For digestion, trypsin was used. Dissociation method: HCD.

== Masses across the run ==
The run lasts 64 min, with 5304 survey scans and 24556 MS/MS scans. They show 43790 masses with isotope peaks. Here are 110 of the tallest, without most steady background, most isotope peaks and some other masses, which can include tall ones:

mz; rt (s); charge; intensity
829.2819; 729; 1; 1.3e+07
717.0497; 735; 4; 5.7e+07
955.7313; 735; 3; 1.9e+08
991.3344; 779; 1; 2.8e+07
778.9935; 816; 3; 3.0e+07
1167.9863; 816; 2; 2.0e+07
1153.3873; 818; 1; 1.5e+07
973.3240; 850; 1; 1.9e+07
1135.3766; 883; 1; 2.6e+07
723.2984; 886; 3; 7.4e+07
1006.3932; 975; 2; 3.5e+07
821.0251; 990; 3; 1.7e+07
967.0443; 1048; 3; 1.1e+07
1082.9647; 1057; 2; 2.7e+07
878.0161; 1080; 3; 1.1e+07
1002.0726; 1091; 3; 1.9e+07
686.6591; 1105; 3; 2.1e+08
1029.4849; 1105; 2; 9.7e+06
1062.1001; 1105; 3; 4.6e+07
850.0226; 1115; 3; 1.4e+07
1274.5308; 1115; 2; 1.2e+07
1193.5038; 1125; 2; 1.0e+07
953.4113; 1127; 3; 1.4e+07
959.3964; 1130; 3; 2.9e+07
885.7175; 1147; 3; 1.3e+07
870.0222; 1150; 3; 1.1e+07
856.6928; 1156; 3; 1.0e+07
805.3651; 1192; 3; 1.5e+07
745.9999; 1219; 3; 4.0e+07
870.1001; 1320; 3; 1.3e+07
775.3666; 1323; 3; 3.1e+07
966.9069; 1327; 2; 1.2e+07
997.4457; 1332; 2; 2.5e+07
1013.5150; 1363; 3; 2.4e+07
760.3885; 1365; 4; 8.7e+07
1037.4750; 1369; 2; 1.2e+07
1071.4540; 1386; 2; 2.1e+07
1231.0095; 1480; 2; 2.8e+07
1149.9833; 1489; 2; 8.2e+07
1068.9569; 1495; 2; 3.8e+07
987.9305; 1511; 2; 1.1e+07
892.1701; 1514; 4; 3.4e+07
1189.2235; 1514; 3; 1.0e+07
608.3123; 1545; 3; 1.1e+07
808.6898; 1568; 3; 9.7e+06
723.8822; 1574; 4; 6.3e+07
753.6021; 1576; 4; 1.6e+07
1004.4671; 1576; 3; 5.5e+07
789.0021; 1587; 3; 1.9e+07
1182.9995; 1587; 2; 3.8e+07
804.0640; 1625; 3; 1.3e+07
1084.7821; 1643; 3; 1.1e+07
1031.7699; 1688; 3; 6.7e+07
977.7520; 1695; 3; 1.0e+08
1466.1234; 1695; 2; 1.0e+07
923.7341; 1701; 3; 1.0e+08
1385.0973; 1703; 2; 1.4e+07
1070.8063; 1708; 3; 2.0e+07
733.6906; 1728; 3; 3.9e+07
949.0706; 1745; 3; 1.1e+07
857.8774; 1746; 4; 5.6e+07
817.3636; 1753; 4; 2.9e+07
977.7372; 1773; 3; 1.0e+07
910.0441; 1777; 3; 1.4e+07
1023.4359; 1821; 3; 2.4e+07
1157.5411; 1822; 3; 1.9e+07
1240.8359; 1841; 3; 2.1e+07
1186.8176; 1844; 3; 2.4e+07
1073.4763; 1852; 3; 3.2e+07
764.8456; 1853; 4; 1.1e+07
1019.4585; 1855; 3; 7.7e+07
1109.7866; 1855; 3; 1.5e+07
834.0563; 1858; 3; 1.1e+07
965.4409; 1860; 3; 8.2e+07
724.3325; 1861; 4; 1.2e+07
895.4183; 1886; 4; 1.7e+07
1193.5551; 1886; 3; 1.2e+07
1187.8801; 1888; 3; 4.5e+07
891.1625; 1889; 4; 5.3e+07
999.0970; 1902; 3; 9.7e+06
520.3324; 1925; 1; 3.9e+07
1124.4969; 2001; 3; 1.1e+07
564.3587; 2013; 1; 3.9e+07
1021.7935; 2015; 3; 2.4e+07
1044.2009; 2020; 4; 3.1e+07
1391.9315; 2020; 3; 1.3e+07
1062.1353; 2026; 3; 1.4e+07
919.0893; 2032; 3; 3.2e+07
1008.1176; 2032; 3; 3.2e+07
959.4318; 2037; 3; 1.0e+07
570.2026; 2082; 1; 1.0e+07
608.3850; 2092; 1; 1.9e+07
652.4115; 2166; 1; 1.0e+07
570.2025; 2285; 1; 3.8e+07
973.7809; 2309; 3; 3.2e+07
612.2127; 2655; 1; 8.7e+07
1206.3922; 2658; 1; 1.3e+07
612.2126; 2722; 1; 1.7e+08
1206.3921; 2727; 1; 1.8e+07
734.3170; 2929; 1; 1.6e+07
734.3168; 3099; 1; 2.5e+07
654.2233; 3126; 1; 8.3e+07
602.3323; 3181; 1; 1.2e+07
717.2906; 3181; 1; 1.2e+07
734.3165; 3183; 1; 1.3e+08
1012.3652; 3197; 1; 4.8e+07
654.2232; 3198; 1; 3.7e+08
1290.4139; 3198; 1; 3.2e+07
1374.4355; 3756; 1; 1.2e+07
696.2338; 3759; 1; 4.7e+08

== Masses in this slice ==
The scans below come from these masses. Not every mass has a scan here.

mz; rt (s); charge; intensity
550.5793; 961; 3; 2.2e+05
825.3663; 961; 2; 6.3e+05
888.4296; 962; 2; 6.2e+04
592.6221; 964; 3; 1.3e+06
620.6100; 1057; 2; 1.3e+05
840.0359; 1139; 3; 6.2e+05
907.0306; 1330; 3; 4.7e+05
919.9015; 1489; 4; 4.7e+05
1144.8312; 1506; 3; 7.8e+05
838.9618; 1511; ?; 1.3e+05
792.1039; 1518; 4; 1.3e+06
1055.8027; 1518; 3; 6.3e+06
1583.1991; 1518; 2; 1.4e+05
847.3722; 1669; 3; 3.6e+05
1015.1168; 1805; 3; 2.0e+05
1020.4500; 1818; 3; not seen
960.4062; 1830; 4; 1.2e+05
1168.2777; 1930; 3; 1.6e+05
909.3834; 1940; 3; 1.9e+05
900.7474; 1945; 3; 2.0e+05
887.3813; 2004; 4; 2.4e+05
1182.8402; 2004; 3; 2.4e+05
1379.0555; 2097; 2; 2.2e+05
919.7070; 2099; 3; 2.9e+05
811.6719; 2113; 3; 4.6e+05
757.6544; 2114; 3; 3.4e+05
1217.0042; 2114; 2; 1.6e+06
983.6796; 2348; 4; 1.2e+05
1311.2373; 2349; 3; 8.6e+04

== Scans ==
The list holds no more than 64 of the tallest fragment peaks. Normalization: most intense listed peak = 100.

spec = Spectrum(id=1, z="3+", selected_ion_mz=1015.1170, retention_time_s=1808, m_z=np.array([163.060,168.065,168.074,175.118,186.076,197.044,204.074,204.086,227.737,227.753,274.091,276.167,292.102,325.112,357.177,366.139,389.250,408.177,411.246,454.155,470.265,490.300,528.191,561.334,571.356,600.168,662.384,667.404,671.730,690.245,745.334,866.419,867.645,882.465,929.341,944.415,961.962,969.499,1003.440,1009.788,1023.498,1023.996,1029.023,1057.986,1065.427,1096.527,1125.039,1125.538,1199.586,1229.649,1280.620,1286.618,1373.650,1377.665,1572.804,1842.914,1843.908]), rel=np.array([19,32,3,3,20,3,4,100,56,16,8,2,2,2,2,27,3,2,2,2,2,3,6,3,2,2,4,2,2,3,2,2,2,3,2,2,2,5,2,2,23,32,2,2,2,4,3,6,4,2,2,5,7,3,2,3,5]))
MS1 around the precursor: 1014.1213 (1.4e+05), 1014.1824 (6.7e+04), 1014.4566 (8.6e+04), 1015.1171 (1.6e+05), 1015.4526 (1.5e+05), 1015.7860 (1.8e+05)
Peak annotations: 175.118 is y1 +R | 276.167 is y2 +T | 389.250 is y3 +L | 490.300 is y4 +T | 561.334 is y5 +A | 662.384 is y6 +T | 882.465 is y8 +GY | 969.499 is y9 +S | 1199.586 is y11 +TE | 1286.618 is y12 +S | 1373.650 is y13 +S | 357.177 is b3 +LEN | 470.265 is b4 +L | 944.415 is b9-NH3 | 168.065 is HexNAc-2H2O | 186.076 is HexNAc-H2O | 204.086 is HexNAc | 366.139 is HexHexNAc | 528.191 is Hex2HexNAc | 1023.498 is Y1++ | 1096.527 is Y1+Fuc++ | 1125.039 is Y2++ | 1842.914 is Y0 | 1023.996 is Y1++ isotope | 1125.538 is Y2++ isotope | 1843.908 is Y0 isotope
Interpretation: LENLSSTESGYTATLTR plus an N-glycan near 1200 Da; its composition is open - 0.90

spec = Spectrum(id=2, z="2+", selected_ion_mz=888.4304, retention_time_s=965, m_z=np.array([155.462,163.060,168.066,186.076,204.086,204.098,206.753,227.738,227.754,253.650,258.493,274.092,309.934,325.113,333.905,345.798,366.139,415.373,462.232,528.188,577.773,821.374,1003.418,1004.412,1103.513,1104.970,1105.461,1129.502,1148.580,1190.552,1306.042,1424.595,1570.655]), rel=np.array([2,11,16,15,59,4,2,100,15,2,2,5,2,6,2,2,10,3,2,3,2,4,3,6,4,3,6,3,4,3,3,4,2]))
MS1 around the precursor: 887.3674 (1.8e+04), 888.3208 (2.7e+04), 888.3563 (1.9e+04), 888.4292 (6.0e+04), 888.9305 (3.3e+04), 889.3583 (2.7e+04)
Peak annotations: 462.232 is y6 | 821.374 is y11 | 1103.513 is y14 +GPQ | 1190.552 is y15 +S
Interpretation: KESQLSGPQSSGGASGGGGK - 0.60

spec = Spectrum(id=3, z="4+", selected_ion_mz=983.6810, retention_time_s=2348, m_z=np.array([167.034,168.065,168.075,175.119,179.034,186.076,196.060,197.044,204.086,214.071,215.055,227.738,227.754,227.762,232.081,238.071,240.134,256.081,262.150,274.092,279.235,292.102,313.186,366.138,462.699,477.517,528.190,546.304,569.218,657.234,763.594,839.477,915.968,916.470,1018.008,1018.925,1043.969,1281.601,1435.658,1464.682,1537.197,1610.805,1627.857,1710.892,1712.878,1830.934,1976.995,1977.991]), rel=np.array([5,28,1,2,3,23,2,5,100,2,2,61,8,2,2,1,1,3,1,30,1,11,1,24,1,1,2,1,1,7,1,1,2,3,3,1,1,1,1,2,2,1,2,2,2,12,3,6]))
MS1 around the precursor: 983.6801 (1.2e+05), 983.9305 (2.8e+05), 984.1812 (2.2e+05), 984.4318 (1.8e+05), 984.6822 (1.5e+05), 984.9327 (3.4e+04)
Peak annotations: 175.119 is y1 +R | 262.150 is y2 +S | 546.304 is y5 +GNL | 313.186 is b3 +ALQ | 839.477 is b7 | 168.065 is HexNAc-2H2O | 186.076 is HexNAc-H2O | 204.086 is HexNAc | 274.092 is NeuAc-H2O | 292.102 is NeuAc | 366.138 is HexHexNAc | 528.190 is Hex2HexNAc | 657.234 is HexHexNAcNeuAc | 915.968 is Y1++ | 1627.857 is Y0 | 1830.934 is Y1 | 1976.995 is Y1+Fuc | 916.470 is Y1++ isotope | 1977.991 is Y1+Fuc isotope
Interpretation: ALQLNWLENGN[Glycan:HexNAc6Hex4Fuc1NeuAc1]LSR - 0.90

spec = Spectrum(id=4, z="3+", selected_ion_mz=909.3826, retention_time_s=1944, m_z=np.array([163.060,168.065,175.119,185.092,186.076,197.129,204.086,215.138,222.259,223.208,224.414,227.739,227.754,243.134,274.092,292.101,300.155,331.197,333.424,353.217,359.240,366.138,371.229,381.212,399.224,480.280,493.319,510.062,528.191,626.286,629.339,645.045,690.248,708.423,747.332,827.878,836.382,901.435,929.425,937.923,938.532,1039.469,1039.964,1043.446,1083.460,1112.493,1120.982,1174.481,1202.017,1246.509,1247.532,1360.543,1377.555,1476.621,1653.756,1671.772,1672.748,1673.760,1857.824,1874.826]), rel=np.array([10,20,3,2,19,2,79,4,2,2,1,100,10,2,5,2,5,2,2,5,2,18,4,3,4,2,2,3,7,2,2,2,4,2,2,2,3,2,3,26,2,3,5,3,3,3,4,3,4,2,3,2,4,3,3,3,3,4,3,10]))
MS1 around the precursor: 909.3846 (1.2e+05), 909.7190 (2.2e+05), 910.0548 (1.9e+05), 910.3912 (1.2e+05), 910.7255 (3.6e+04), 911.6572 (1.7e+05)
Peak annotations: 175.119 is y1 +R | 359.240 is y3 +LA | 1043.446 is y8 | 1174.481 is y9 +M | 243.134 is b2 +EL | 300.155 is b3 +G | 399.224 is b4 +V | 629.339 is b6 +VM | 381.212 is b4-H2O | 480.280 is b5-H2O | 215.138 is a2 | 371.229 is a4 | 168.065 is HexNAc-2H2O | 186.076 is HexNAc-H2O | 204.086 is HexNAc | 366.138 is HexHexNAc | 528.191 is Hex2HexNAc | 747.332 is Y3+++ | 836.382 is Y0++ | 937.923 is Y1++ | 1039.469 is Y2++ | 1671.772 is Y0 | 1039.964 is Y2++ isotope
Interpretation: ELGVVMYNC[Carbamidomethyl]SC[Carbamidomethyl]LAR carrying about 1054 Da of N-glycan of unsettled composition - 0.90

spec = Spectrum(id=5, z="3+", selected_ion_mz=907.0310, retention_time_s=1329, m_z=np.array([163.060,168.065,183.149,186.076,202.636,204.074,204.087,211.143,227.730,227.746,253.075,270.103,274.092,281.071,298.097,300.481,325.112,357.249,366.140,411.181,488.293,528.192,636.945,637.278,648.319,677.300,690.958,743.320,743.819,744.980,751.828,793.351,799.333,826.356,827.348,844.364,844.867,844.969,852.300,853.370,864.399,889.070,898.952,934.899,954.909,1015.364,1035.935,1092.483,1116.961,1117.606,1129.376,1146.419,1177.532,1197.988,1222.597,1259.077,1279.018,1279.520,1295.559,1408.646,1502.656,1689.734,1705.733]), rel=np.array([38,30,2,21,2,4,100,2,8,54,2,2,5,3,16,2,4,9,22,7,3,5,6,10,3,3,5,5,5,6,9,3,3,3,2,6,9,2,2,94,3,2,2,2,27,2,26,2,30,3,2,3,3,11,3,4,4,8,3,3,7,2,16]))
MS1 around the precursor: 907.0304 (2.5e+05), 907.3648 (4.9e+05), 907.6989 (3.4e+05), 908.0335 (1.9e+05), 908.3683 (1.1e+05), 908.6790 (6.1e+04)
Peak annotations: 357.249 is y3 +PIK | 488.293 is y4 +M | 648.319 is y5 +C[Carbamidomethyl] | 864.399 is y7 +SE | 1092.483 is y9 +NN | 298.097 is b2 +C[Carbamidomethyl]H | 411.181 is b3 +L | 1015.364 is b8 | 1146.419 is b9 +M | 1129.376 is b9-NH3 | 270.103 is a2 | 168.065 is HexNAc-2H2O | 186.076 is HexNAc-H2O | 204.087 is HexNAc | 366.140 is HexHexNAc | 528.192 is Hex2HexNAc | 636.945 is Y2+++ | 690.958 is Y3+++ | 744.980 is Y4+++ | 751.828 is Y0++ | 853.370 is Y1++ | 954.909 is Y2++ | 1035.935 is Y3++ | 1116.961 is Y4++ | 1197.988 is Y5++ | 1502.656 is Y0 | 1705.733 is Y1 | 183.149 is PI-CO internal | 211.143 is PI internal | 637.278 is Y2+++ isotope
Interpretation: C[Carbamidomethyl]HLN[Glycan:HexNAc2Hex5]NSEC[Carbamidomethyl]MPIK - 0.90

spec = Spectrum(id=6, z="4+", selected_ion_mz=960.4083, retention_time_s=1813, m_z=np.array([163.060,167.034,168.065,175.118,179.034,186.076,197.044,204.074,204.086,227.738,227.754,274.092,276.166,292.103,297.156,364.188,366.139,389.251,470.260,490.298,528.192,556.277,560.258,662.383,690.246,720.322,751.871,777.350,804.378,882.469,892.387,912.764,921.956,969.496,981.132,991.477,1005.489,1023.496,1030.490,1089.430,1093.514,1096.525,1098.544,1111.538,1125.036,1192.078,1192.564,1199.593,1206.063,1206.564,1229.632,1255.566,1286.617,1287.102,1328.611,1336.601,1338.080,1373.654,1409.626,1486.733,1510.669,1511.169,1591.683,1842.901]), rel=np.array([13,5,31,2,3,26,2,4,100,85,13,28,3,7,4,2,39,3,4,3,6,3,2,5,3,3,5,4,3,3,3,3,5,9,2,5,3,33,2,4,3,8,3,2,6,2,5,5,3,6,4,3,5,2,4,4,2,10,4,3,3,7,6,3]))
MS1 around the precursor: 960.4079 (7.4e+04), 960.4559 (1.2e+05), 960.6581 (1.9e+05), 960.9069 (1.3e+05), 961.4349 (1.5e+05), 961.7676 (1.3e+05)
Peak annotations: 175.118 is y1 +R | 276.166 is y2 +T | 389.251 is y3 +L | 490.298 is y4 +T | 662.383 is y6 +TA | 882.469 is y8 +GY | 969.496 is y9 +S | 1098.544 is y10 +E | 1199.593 is y11 +T | 1286.617 is y12 +S | 1373.654 is y13 +S | 1486.733 is y14 +L | 470.260 is b4 | 1336.601 is b13-NH3 | 168.065 is HexNAc-2H2O | 186.076 is HexNAc-H2O | 204.086 is HexNAc | 274.092 is NeuAc-H2O | 292.103 is NeuAc | 366.139 is HexHexNAc | 528.192 is Hex2HexNAc | 804.378 is Y3+++ | 921.956 is Y0++ | 1023.496 is Y1++ | 1125.036 is Y2++ | 1206.063 is Y3++ | 1287.102 is Y4++ | 1842.901 is Y0 | 1206.564 is Y3++ isotope
Interpretation: LENLSSTESGYTATLTR, glycosylated (about 1996 Da of glycan, composition uncertain) - 0.90

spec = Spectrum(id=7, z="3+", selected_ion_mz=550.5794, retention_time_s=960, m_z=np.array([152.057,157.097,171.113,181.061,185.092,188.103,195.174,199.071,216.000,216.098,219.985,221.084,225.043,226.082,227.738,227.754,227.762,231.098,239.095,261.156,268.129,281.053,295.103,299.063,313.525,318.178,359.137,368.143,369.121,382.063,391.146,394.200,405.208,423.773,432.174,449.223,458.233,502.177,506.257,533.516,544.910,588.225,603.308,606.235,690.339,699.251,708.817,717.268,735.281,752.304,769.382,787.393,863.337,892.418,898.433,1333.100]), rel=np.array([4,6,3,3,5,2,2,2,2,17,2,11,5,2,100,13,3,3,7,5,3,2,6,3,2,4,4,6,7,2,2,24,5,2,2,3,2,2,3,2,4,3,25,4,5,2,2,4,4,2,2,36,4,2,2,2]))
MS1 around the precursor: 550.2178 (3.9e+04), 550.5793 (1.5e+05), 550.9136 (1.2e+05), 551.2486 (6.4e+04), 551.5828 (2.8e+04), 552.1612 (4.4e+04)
Peak annotations: 261.156 is y3 +GGK | 318.178 is y4 +G | 405.208 is y5 +S | 506.257 is y6 +T | 603.308 is y7 +P | 690.339 is y8 +S | 787.393 is y9 +P | 394.200 is y9++ | 458.233 is y10++ +Q | 216.098 is b2 +SQ | 606.235 is b6 | 735.281 is b7 +E | 863.337 is b8 +Q | 769.382 is y9-H2O | 898.433 is y10-NH3 | 449.223 is y10-H2O++ | 708.817 is y15-H2O++ | 199.071 is b2-NH3 | 588.225 is b6-H2O | 717.268 is b7-H2O | 188.103 is a2 | 544.910 is p-NH3+++ | 157.097 is PS-CO internal | 185.092 is PS internal | 231.098 is TE internal | 391.146 is SSDT internal
Interpretation: SQSSDTEQPSPTSGGGK - 0.99

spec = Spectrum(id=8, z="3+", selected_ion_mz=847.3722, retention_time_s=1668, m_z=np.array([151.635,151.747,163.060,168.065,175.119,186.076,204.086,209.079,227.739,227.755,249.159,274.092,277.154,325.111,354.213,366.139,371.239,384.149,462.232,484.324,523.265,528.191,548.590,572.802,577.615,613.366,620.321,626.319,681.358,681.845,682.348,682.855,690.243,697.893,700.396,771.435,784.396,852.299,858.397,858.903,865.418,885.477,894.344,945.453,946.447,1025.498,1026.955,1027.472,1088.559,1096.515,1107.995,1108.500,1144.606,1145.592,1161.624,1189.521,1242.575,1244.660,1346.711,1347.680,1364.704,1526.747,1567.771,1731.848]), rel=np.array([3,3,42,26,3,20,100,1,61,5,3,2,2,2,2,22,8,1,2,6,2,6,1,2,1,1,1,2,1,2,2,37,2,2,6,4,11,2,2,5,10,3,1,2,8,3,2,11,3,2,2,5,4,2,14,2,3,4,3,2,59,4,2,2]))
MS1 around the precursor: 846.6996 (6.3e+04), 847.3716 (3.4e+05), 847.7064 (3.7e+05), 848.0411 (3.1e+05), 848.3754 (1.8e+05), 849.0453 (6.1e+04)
Peak annotations: 175.119 is y1 +R | 371.239 is y3 +PV | 484.324 is y4 +L | 613.366 is y5 +E | 700.396 is y6 +S | 771.435 is y7 +A | 885.477 is y8 +N | 277.154 is b2 +IY | 462.232 is b4 +NA | 354.213 is y3-NH3 | 249.159 is a2 | 168.065 is HexNAc-2H2O | 186.076 is HexNAc-H2O | 204.086 is HexNAc | 366.139 is HexHexNAc | 523.265 is Y2+++ | 528.191 is Hex2HexNAc | 682.855 is Y1++ | 784.396 is Y2++ | 865.418 is Y3++ | 946.447 is Y4++ | 1027.472 is Y5++ | 1161.624 is Y0 | 1364.704 is Y1 | 1567.771 is Y2
Interpretation: IYN[Glycan:HexNAc2Hex6]ASELPVR - 0.90

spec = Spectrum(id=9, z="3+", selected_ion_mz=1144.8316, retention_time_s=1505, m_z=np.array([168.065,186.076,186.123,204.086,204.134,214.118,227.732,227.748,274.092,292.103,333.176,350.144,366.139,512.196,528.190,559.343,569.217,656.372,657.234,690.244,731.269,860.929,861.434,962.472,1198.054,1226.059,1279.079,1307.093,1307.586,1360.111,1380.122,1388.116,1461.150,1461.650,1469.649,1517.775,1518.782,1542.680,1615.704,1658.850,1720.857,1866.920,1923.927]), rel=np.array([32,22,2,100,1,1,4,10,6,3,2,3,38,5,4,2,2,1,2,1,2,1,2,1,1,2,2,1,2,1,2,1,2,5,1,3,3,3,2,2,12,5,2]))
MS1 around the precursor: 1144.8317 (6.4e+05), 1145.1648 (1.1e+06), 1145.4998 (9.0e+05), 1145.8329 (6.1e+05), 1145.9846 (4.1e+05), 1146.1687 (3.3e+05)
Peak annotations: 204.134 is y2 +GK | 333.176 is y3 +E | 559.343 is y5 +LI | 214.118 is b2 +NV | 186.123 is a2 | 168.065 is HexNAc-2H2O | 186.076 is HexNAc-H2O | 204.086 is HexNAc | 366.139 is HexHexNAc | 512.196 is HexHexNAcFuc | 528.190 is Hex2HexNAc | 860.929 is Y1++ | 962.472 is Y2++ | 1517.775 is Y0 | 1720.857 is Y1 | 1866.920 is Y1+Fuc | 1923.927 is Y2 | 861.434 is Y1++ isotope | 1518.782 is Y0 isotope
Interpretation: NVETNNSTVLIEGK carrying about 1915 Da of N-glycan of unsettled composition - 0.90

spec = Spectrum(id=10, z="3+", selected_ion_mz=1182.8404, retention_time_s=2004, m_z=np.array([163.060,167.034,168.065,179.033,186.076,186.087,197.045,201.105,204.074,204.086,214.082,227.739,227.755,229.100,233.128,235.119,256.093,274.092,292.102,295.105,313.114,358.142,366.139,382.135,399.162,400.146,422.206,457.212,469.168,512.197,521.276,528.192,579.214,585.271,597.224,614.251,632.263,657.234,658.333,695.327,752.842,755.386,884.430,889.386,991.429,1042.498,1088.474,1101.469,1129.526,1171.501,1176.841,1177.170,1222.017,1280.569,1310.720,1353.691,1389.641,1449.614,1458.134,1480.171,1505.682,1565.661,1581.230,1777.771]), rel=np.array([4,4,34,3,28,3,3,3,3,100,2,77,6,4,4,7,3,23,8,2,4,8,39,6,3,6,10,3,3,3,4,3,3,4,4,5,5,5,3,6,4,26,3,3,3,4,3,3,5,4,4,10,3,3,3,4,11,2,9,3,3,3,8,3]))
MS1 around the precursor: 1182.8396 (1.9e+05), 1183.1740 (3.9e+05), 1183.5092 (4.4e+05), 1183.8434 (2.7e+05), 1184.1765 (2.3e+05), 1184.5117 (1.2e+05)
Peak annotations: 422.206 is y4 | 521.276 is y5 +V | 658.333 is y6 +H | 755.386 is y7 +P | 884.430 is y8 +E | 1042.498 is y10 +SA | 1129.526 is y11 +S | 1389.641 is y13 +PY | 695.327 is y13++ | 752.842 is y14++ +D | 1777.771 is y17 +GTD | 889.386 is y17++ | 991.429 is y19++ +GF | 1101.469 is y21++ +GY | 1458.134 is y27++ | 186.087 is b2 +QG | 632.263 is b7 | 1088.474 is b11 | 1565.661 is b15 | 1449.614 is y27-NH3++ | 256.093 is b3-NH3 | 313.114 is b4-NH3 | 399.162 is b5-H2O | 400.146 is b5-NH3 | 614.251 is b7-H2O | 1176.841 is p-H2O+++ | 1177.170 is p-NH3+++ | 358.142 is PME internal | 457.212 is PMEV internal | 585.271 is PMEVQ internal
Interpretation: QGSGSSQPMEVQEGYGFGTDDPYSSAEPHVSGMK - 0.90

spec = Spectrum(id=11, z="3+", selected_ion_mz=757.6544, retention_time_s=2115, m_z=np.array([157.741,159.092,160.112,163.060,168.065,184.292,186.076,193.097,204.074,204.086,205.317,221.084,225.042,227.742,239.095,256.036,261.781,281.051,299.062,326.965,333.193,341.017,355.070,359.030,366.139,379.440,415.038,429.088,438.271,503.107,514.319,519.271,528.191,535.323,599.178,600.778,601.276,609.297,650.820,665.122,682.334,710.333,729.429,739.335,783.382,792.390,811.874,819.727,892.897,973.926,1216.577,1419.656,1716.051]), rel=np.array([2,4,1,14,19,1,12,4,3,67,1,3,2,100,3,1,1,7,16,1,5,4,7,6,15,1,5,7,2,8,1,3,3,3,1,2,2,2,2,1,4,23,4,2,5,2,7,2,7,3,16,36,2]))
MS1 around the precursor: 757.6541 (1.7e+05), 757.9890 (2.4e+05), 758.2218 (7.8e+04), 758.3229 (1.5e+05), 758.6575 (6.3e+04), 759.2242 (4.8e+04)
Peak annotations: 333.193 is y2 +WK | 519.271 is y3 +W | 682.334 is y4 +Y | 783.382 is y5 +T | 193.097 is a2 | 168.065 is HexNAc-2H2O | 186.076 is HexNAc-H2O | 204.086 is HexNAc | 366.139 is HexHexNAc | 528.191 is Hex2HexNAc | 710.333 is Y1++ | 811.874 is Y2++ | 892.897 is Y3++ | 973.926 is Y4++ | 1216.577 is Y0 | 1419.656 is Y1 | 159.092 is imm(W)
Interpretation: GYN[Glycan:HexNAc2Hex4]VTYWWK - 0.90

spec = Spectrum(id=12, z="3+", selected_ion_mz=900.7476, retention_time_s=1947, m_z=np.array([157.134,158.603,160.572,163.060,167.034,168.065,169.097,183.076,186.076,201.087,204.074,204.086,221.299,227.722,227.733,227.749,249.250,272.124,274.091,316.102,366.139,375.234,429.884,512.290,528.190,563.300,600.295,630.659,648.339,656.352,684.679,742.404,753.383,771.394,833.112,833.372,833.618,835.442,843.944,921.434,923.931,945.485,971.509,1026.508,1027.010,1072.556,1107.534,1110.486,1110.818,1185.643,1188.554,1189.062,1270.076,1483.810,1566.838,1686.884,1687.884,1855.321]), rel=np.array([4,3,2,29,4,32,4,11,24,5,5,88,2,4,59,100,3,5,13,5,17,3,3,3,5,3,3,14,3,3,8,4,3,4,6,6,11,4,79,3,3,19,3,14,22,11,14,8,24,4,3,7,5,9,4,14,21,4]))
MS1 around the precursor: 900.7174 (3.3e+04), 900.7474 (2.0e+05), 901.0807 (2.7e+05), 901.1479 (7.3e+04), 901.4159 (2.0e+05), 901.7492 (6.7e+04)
Peak annotations: 375.234 is y3 +SLR | 512.290 is y4 +H | 771.394 is y6 +QM | 971.509 is y8 +SL | 1072.556 is y9 +T | 1185.643 is y10 +I | 753.383 is y6-H2O | 157.134 is a2 | 168.065 is HexNAc-2H2O | 186.076 is HexNAc-H2O | 204.086 is HexNAc | 366.139 is HexHexNAc | 528.190 is Hex2HexNAc | 630.659 is Y2+++ | 684.679 is Y3+++ | 742.404 is Y0++ | 843.944 is Y1++ | 945.485 is Y2++ | 1026.508 is Y3++ | 1107.534 is Y4++ | 1188.554 is Y5++ | 1483.810 is Y0 | 1686.884 is Y1 | 1027.010 is Y3++ isotope | 1189.062 is Y5++ isotope | 1687.884 is Y1 isotope
Interpretation: ALN[Glycan:HexNAc2Hex5]ITSLQMHSLR - 0.90

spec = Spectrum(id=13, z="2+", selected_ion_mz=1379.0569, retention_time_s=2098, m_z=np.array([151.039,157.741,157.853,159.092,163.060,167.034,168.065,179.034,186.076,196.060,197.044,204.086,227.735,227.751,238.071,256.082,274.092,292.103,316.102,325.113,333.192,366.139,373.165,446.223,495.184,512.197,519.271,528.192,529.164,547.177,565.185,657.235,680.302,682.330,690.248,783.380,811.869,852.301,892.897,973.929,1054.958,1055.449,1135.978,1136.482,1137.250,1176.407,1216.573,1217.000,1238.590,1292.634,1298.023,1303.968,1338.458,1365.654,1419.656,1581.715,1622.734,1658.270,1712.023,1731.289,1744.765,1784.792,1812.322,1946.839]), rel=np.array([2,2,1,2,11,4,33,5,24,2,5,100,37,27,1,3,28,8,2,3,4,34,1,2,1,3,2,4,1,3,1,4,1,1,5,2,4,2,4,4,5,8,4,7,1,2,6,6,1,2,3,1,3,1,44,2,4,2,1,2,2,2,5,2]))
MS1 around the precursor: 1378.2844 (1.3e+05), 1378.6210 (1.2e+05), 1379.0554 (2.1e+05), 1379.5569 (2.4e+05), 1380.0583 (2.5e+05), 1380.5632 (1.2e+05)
Peak annotations: 333.192 is y2 +WK | 519.271 is y3 +W | 682.330 is y4 +Y | 783.380 is y5 +T | 680.302 is b6-H2O | 168.065 is HexNAc-2H2O | 186.076 is HexNAc-H2O | 204.086 is HexNAc | 366.139 is HexHexNAc | 528.192 is Hex2HexNAc | 811.869 is Y2++ | 892.897 is Y3++ | 973.929 is Y4++ | 1054.958 is Y5++ | 1216.573 is Y0 | 1419.656 is Y1 | 1622.734 is Y2 | 1784.792 is Y3 | 1946.839 is Y4 | 373.165 is WW internal | 159.092 is imm(W)
Interpretation: GYNVTYWWK, glycosylated (about 1541 Da of glycan, composition uncertain) - 0.90

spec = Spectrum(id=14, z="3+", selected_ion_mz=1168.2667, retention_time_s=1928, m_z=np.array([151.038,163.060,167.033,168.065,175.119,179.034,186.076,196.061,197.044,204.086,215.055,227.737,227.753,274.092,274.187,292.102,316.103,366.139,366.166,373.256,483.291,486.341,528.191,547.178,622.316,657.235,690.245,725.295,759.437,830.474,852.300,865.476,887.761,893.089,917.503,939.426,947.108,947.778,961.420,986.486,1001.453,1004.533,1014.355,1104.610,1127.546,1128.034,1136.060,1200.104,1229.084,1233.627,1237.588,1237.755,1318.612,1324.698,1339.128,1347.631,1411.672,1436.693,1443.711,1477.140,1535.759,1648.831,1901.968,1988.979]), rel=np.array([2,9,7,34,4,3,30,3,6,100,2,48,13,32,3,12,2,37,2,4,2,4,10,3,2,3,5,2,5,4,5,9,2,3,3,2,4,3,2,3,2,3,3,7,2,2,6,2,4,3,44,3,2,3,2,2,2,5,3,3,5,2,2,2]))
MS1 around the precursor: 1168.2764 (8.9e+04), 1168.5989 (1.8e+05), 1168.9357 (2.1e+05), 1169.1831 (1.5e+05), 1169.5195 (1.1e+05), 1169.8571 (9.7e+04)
Peak annotations: 483.291 is y5 | 865.476 is y9 | 1104.610 is y12 +PAA | 1233.627 is y13 +E | 1411.672 is b13 | 1901.968 is b19 | 1988.979 is b20 +S | 1200.104 is b24++ | 986.486 is b20-NH3++
Interpretation: LPEDDEPPARPPPPPPAGASPLAEPAAPPSTPAAPK - 0.60

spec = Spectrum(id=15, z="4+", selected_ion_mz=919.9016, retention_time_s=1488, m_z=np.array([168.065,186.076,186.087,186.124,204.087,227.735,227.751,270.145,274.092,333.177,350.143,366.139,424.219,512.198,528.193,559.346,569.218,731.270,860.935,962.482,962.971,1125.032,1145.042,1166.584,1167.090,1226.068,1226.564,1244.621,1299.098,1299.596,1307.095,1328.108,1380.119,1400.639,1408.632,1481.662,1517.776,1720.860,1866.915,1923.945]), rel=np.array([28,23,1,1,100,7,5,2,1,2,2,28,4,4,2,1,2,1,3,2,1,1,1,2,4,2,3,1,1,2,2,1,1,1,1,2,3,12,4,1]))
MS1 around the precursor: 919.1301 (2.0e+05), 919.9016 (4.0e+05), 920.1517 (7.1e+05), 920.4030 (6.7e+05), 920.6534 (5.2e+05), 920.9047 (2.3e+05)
Peak annotations: none made
Interpretation: no peptide assigned

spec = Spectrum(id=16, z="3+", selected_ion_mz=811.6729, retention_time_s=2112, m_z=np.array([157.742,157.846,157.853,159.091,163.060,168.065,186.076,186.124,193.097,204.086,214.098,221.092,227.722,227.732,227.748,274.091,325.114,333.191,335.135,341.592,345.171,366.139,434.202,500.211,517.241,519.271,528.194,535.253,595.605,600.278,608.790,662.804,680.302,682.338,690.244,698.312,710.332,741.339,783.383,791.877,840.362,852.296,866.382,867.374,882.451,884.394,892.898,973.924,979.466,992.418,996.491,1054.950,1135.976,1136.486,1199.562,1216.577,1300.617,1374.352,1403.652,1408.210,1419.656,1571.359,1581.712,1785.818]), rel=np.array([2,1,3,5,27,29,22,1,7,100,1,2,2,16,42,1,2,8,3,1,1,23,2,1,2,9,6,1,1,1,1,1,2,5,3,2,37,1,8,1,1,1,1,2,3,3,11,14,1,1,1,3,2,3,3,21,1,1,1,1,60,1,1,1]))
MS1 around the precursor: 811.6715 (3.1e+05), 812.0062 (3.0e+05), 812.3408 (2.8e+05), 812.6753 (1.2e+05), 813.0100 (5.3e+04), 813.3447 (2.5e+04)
Peak annotations: 333.191 is y2 +WK | 519.271 is y3 +W | 682.338 is y4 +Y | 783.383 is y5 +T | 882.451 is y6 +V | 996.491 is y7 +N | 221.092 is b2 +GY | 335.135 is b3 +N | 434.202 is b4 +V | 535.253 is b5 +T | 698.312 is b6 +Y | 884.394 is b7 +W | 979.466 is y7-NH3 | 517.241 is b5-H2O | 680.302 is b6-H2O | 866.382 is b7-H2O | 867.374 is b7-NH3 | 193.097 is a2 | 168.065 is HexNAc-2H2O | 186.076 is HexNAc-H2O | 204.086 is HexNAc | 366.139 is HexHexNAc | 528.194 is Hex2HexNAc | 595.605 is Y3+++ | 608.790 is Y0++ | 710.332 is Y1++ | 892.898 is Y3++ | 973.924 is Y4++ | 1054.950 is Y5++ | 1216.577 is Y0 | 1419.656 is Y1 | 159.091 is imm(W)
Interpretation: GYN[Glycan:HexNAc2Hex5]VTYWWK - 0.90

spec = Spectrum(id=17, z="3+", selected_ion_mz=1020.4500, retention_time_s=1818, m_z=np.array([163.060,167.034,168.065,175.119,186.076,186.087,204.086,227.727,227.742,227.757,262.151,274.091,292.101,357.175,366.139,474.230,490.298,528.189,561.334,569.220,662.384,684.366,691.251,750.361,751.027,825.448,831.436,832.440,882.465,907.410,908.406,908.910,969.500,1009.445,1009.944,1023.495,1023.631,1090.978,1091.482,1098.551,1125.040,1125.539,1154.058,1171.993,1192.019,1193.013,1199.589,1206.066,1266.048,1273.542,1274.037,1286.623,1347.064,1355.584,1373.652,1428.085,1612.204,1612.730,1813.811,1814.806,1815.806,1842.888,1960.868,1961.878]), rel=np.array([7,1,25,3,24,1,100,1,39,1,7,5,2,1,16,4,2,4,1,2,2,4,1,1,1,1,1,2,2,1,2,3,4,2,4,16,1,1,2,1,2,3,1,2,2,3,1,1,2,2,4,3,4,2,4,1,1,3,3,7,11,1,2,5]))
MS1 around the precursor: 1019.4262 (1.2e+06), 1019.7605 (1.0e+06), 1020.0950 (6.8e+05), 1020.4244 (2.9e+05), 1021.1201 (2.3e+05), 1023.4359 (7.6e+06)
Peak annotations: 175.119 is y1 +R | 490.298 is y4 +TLT | 561.334 is y5 +A | 662.384 is y6 +T | 825.448 is y7 +Y | 882.465 is y8 +G | 969.500 is y9 +S | 1098.551 is y10 +E | 1199.589 is y11 +T | 1286.623 is y12 +S | 1373.652 is y13 +S | 357.175 is b3 +LEN | 168.065 is HexNAc-2H2O | 186.076 is HexNAc-H2O | 204.086 is HexNAc | 366.139 is HexHexNAc | 528.189 is Hex2HexNAc | 750.361 is Y2+++ | 1023.495 is Y1++ | 1125.040 is Y2++ | 1206.066 is Y3++ | 1842.888 is Y0 | 1125.539 is Y2++ isotope
Interpretation: LENLSSTESGYTATLTR carrying about 1216 Da of N-glycan of unsettled composition - 0.90

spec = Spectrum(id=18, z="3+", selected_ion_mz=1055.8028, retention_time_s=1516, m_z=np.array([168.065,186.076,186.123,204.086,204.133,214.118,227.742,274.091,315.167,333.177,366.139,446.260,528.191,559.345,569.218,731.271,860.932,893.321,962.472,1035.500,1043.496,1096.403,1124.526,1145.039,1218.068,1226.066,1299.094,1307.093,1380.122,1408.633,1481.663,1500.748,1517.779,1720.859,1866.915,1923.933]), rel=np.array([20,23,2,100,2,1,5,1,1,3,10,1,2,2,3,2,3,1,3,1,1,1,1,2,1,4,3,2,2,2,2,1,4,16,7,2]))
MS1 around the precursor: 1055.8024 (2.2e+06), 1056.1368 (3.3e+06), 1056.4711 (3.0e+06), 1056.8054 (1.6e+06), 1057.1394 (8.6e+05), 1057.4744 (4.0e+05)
Peak annotations: 204.133 is y2 +GK | 333.177 is y3 +E | 446.260 is y4 +I | 559.345 is y5 +L | 214.118 is b2 +NV | 186.123 is a2 | 315.167 is a3 | 168.065 is HexNAc-2H2O | 186.076 is HexNAc-H2O | 204.086 is HexNAc | 366.139 is HexHexNAc | 528.191 is Hex2HexNAc | 860.932 is Y1++ | 962.472 is Y2++ | 1035.500 is Y2+Fuc++ | 1043.496 is Y3++ | 1124.526 is Y4++ | 1517.779 is Y0 | 1720.859 is Y1 | 1866.915 is Y1+Fuc | 1923.933 is Y2
Interpretation: NVETNNSTVLIEGK with an N-glycan of composition HexNAc5Hex3Fuc1 (+1647.613 Da); the site is not settled - 0.90

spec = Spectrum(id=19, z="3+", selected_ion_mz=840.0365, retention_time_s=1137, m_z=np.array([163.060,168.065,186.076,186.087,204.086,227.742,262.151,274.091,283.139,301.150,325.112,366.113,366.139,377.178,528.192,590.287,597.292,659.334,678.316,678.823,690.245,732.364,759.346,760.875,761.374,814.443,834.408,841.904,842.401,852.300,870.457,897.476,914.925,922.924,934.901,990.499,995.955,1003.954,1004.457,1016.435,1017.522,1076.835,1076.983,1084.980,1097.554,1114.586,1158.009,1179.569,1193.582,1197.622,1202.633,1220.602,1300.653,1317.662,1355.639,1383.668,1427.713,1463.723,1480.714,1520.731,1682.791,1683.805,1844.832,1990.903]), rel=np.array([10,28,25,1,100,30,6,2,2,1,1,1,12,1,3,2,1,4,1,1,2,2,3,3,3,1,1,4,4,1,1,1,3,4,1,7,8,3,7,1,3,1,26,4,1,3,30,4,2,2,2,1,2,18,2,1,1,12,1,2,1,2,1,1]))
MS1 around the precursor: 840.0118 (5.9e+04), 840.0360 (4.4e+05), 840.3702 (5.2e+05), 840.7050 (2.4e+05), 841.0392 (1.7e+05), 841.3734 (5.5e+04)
Peak annotations: 262.151 is y2 +SR | 377.178 is y3 +D | 814.443 is y7 | 301.150 is b3 +DGK | 283.139 is b3-H2O | 168.065 is HexNAc-2H2O | 186.076 is HexNAc-H2O | 204.086 is HexNAc | 366.139 is HexHexNAc | 528.192 is Hex2HexNAc | 659.334 is Y1++ | 732.364 is Y1+Fuc++ | 760.875 is Y2++ | 841.904 is Y3++ | 922.924 is Y4++ | 1003.954 is Y5++ | 1114.586 is Y0 | 1317.662 is Y1 | 1463.723 is Y1+Fuc | 1520.731 is Y2 | 1682.791 is Y3 | 1844.832 is Y4 | 761.374 is Y2++ isotope | 842.401 is Y3++ isotope | 1004.457 is Y5++ isotope | 1683.805 is Y3 isotope
Interpretation: DGKPLLN[Glycan:HexNAc3Hex4Fuc1]DSR - 0.90

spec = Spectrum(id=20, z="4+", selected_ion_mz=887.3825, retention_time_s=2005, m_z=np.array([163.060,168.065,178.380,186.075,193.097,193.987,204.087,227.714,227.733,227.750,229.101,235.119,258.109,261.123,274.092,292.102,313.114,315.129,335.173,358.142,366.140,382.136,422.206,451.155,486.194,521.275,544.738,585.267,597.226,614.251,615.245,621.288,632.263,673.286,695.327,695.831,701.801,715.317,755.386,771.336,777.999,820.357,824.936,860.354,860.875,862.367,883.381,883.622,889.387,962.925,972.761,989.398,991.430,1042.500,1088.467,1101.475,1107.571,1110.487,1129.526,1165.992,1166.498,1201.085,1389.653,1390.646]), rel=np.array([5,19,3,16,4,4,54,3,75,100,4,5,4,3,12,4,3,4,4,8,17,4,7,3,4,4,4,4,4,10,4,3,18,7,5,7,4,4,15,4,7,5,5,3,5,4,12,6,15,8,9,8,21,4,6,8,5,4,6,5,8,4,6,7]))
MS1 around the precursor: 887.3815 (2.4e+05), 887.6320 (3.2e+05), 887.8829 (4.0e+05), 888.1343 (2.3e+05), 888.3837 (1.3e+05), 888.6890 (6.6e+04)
The same neutral mass as scan 10, at another charge and at about the same time. Shared peaks include that scan's y7, y10, y11, y13, y13++, y17++, y19++ and y21++.
Peak annotations: 335.173 is y3 +GMK | 422.206 is y4 +S | 521.275 is y5 +V | 755.386 is y7 +PH | 1042.500 is y10 +SAE | 1129.526 is y11 +S | 1389.653 is y13 +PY | 695.327 is y13++ | 860.875 is y16++ +TDD | 889.387 is y17++ +G | 962.925 is y18++ +F | 991.430 is y19++ +G | 1101.475 is y21++ +GY | 1165.992 is y22++ +E | 820.357 is y23+++ +Q | 632.263 is b7 | 860.354 is b9 +PM | 989.398 is b10 +E | 1088.467 is b11 +V | 261.123 is y2-NH3 | 313.114 is b4-NH3 | 486.194 is b6-H2O | 614.251 is b7-H2O | 615.245 is b7-NH3 | 315.129 is QEG internal | 358.142 is PME internal | 585.267 is PMEVQ internal | 695.831 is y13++ isotope | 1166.498 is y22++ isotope | 1390.646 is y13 isotope
Interpretation: QGSGSSQPMEVQEGYGFGTDDPYSSAEPHVSGMK - 0.99

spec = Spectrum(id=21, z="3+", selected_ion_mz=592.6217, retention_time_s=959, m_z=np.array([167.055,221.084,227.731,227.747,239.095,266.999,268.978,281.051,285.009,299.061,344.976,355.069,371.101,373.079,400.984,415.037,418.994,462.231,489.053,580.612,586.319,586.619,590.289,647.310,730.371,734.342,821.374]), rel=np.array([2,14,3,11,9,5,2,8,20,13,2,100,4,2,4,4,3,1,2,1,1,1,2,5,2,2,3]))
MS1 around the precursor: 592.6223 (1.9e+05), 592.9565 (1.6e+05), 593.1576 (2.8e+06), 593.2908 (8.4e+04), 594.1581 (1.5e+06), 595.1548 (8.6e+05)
Peak annotations: 462.231 is y6 | 590.289 is y8 +GA | 647.310 is y9 +G | 734.342 is y10 +S | 821.374 is y11 +S | 586.319 is b5 | 730.371 is b7 +SG | 586.619 is p-H2O+++
Interpretation: KESQLSGPQSSGGASGGGGK - 0.90

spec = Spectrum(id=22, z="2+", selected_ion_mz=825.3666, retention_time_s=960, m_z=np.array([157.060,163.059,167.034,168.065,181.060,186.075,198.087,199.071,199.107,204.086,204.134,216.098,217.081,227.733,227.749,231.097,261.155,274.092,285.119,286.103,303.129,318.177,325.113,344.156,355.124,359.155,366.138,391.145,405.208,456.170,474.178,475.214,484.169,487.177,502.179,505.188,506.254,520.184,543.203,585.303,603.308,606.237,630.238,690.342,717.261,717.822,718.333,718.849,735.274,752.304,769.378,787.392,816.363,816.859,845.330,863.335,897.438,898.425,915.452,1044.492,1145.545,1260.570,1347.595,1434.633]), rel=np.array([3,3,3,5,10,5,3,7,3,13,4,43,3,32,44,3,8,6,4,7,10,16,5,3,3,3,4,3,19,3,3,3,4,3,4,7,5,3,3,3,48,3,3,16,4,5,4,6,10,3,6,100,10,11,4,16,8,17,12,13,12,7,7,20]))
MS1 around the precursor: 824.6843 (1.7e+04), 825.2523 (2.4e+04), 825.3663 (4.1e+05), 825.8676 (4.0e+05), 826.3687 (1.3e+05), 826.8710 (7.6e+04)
Same neutral mass as scan 7, in a different charge state and at about the same time. Recurring here: scan 7's b8, y3, y4, y5, y6, y7, y8 and y9.
Peak annotations: 204.134 is y2 +GK | 261.155 is y3 +G | 318.177 is y4 +G | 405.208 is y5 +S | 506.254 is y6 +T | 603.308 is y7 +P | 690.342 is y8 +S | 787.392 is y9 +P | 915.452 is y10 +Q | 1044.492 is y11 +E | 1145.545 is y12 +T | 1260.570 is y13 +D | 1347.595 is y14 +S | 1434.633 is y15 +S | 717.822 is y15++ | 216.098 is b2 +SQ | 303.129 is b3 +S | 505.188 is b5 +SD | 606.237 is b6 +T | 735.274 is b7 +E | 863.335 is b8 +Q | 585.303 is y7-H2O | 769.378 is y9-H2O | 897.438 is y10-H2O | 898.425 is y10-NH3 | 198.087 is b2-H2O | 199.071 is b2-NH3 | 285.119 is b3-H2O | 286.103 is b3-NH3 | 487.177 is b5-H2O | 717.261 is b7-H2O | 845.330 is b8-H2O | 816.363 is p-H2O++ | 816.859 is p-NH3++ | 199.107 is PT internal | 217.081 is DT internal | 231.097 is TE internal | 359.155 is TEQ internal | 391.145 is SSDT internal | 474.178 is DTEQ internal
Interpretation: SQSSDTEQPSPTSGGGK - 0.99

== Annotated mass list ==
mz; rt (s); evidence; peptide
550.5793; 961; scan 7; SQSSDTEQPSPTSGGGK
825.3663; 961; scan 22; SQSSDTEQPSPTSGGGK
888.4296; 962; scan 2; KESQLSGPQSSGGASGGGGK (uncertain)
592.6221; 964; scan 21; KESQLSGPQSSGGASGGGGK
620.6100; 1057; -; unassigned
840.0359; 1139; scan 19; DGKPLLN[Glycan:HexNAc3Hex4Fuc1]DSR
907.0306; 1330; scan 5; C[Carbamidomethyl]HLN[Glycan:HexNAc2Hex5]NSEC[Carbamidomethyl]MPIK
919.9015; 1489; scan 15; unassigned
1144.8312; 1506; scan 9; NVETNNSTVLIEGK plus an N-glycan near 1915 Da; its composition is open
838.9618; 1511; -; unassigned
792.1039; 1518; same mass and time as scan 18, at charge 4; NVETNNSTVLIEGK, carrying an N-glycan of composition HexNAc5Hex3Fuc1 (+1647.613 Da) at an undetermined site
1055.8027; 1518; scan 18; NVETNNSTVLIEGK with an N-glycan of composition HexNAc5Hex3Fuc1 (+1647.613 Da) (unlocalised)
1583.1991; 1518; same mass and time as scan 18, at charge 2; NVETNNSTVLIEGK plus an N-glycan of composition HexNAc5Hex3Fuc1 (+1647.613 Da), site not determined
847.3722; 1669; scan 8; IYN[Glycan:HexNAc2Hex6]ASELPVR
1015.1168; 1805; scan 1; LENLSSTESGYTATLTR carrying about 1200 Da of N-glycan of unsettled composition
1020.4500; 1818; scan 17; LENLSSTESGYTATLTR with an N-glycan of about 1216 Da, composition not settled
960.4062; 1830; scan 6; LENLSSTESGYTATLTR, glycosylated (about 1996 Da of glycan, composition uncertain)
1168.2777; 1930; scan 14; LPEDDEPPARPPPPPPAGASPLAEPAAPPSTPAAPK (uncertain)
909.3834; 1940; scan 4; ELGVVMYNC[Carbamidomethyl]SC[Carbamidomethyl]LAR, glycosylated (about 1054 Da of glycan, composition uncertain)
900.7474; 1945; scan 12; ALN[Glycan:HexNAc2Hex5]ITSLQMHSLR
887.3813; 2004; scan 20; QGSGSSQPMEVQEGYGFGTDDPYSSAEPHVSGMK
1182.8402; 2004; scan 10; QGSGSSQPMEVQEGYGFGTDDPYSSAEPHVSGMK
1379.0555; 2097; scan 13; GYNVTYWWK, glycosylated (about 1541 Da of glycan, composition uncertain)
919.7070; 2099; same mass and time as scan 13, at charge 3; GYNVTYWWK, glycosylated (about 1541 Da of glycan, composition uncertain)
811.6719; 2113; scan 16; GYN[Glycan:HexNAc2Hex5]VTYWWK
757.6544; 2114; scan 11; GYN[Glycan:HexNAc2Hex4]VTYWWK
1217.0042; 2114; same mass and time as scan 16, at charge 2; GYN[Glycan:HexNAc2Hex5]VTYWWK
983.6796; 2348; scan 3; ALQLNWLENGN[Glycan:HexNAc6Hex4Fuc1NeuAc1]LSR
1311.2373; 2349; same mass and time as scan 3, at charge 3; ALQLNWLENGN[Glycan:HexNAc6Hex4Fuc1NeuAc1]LSR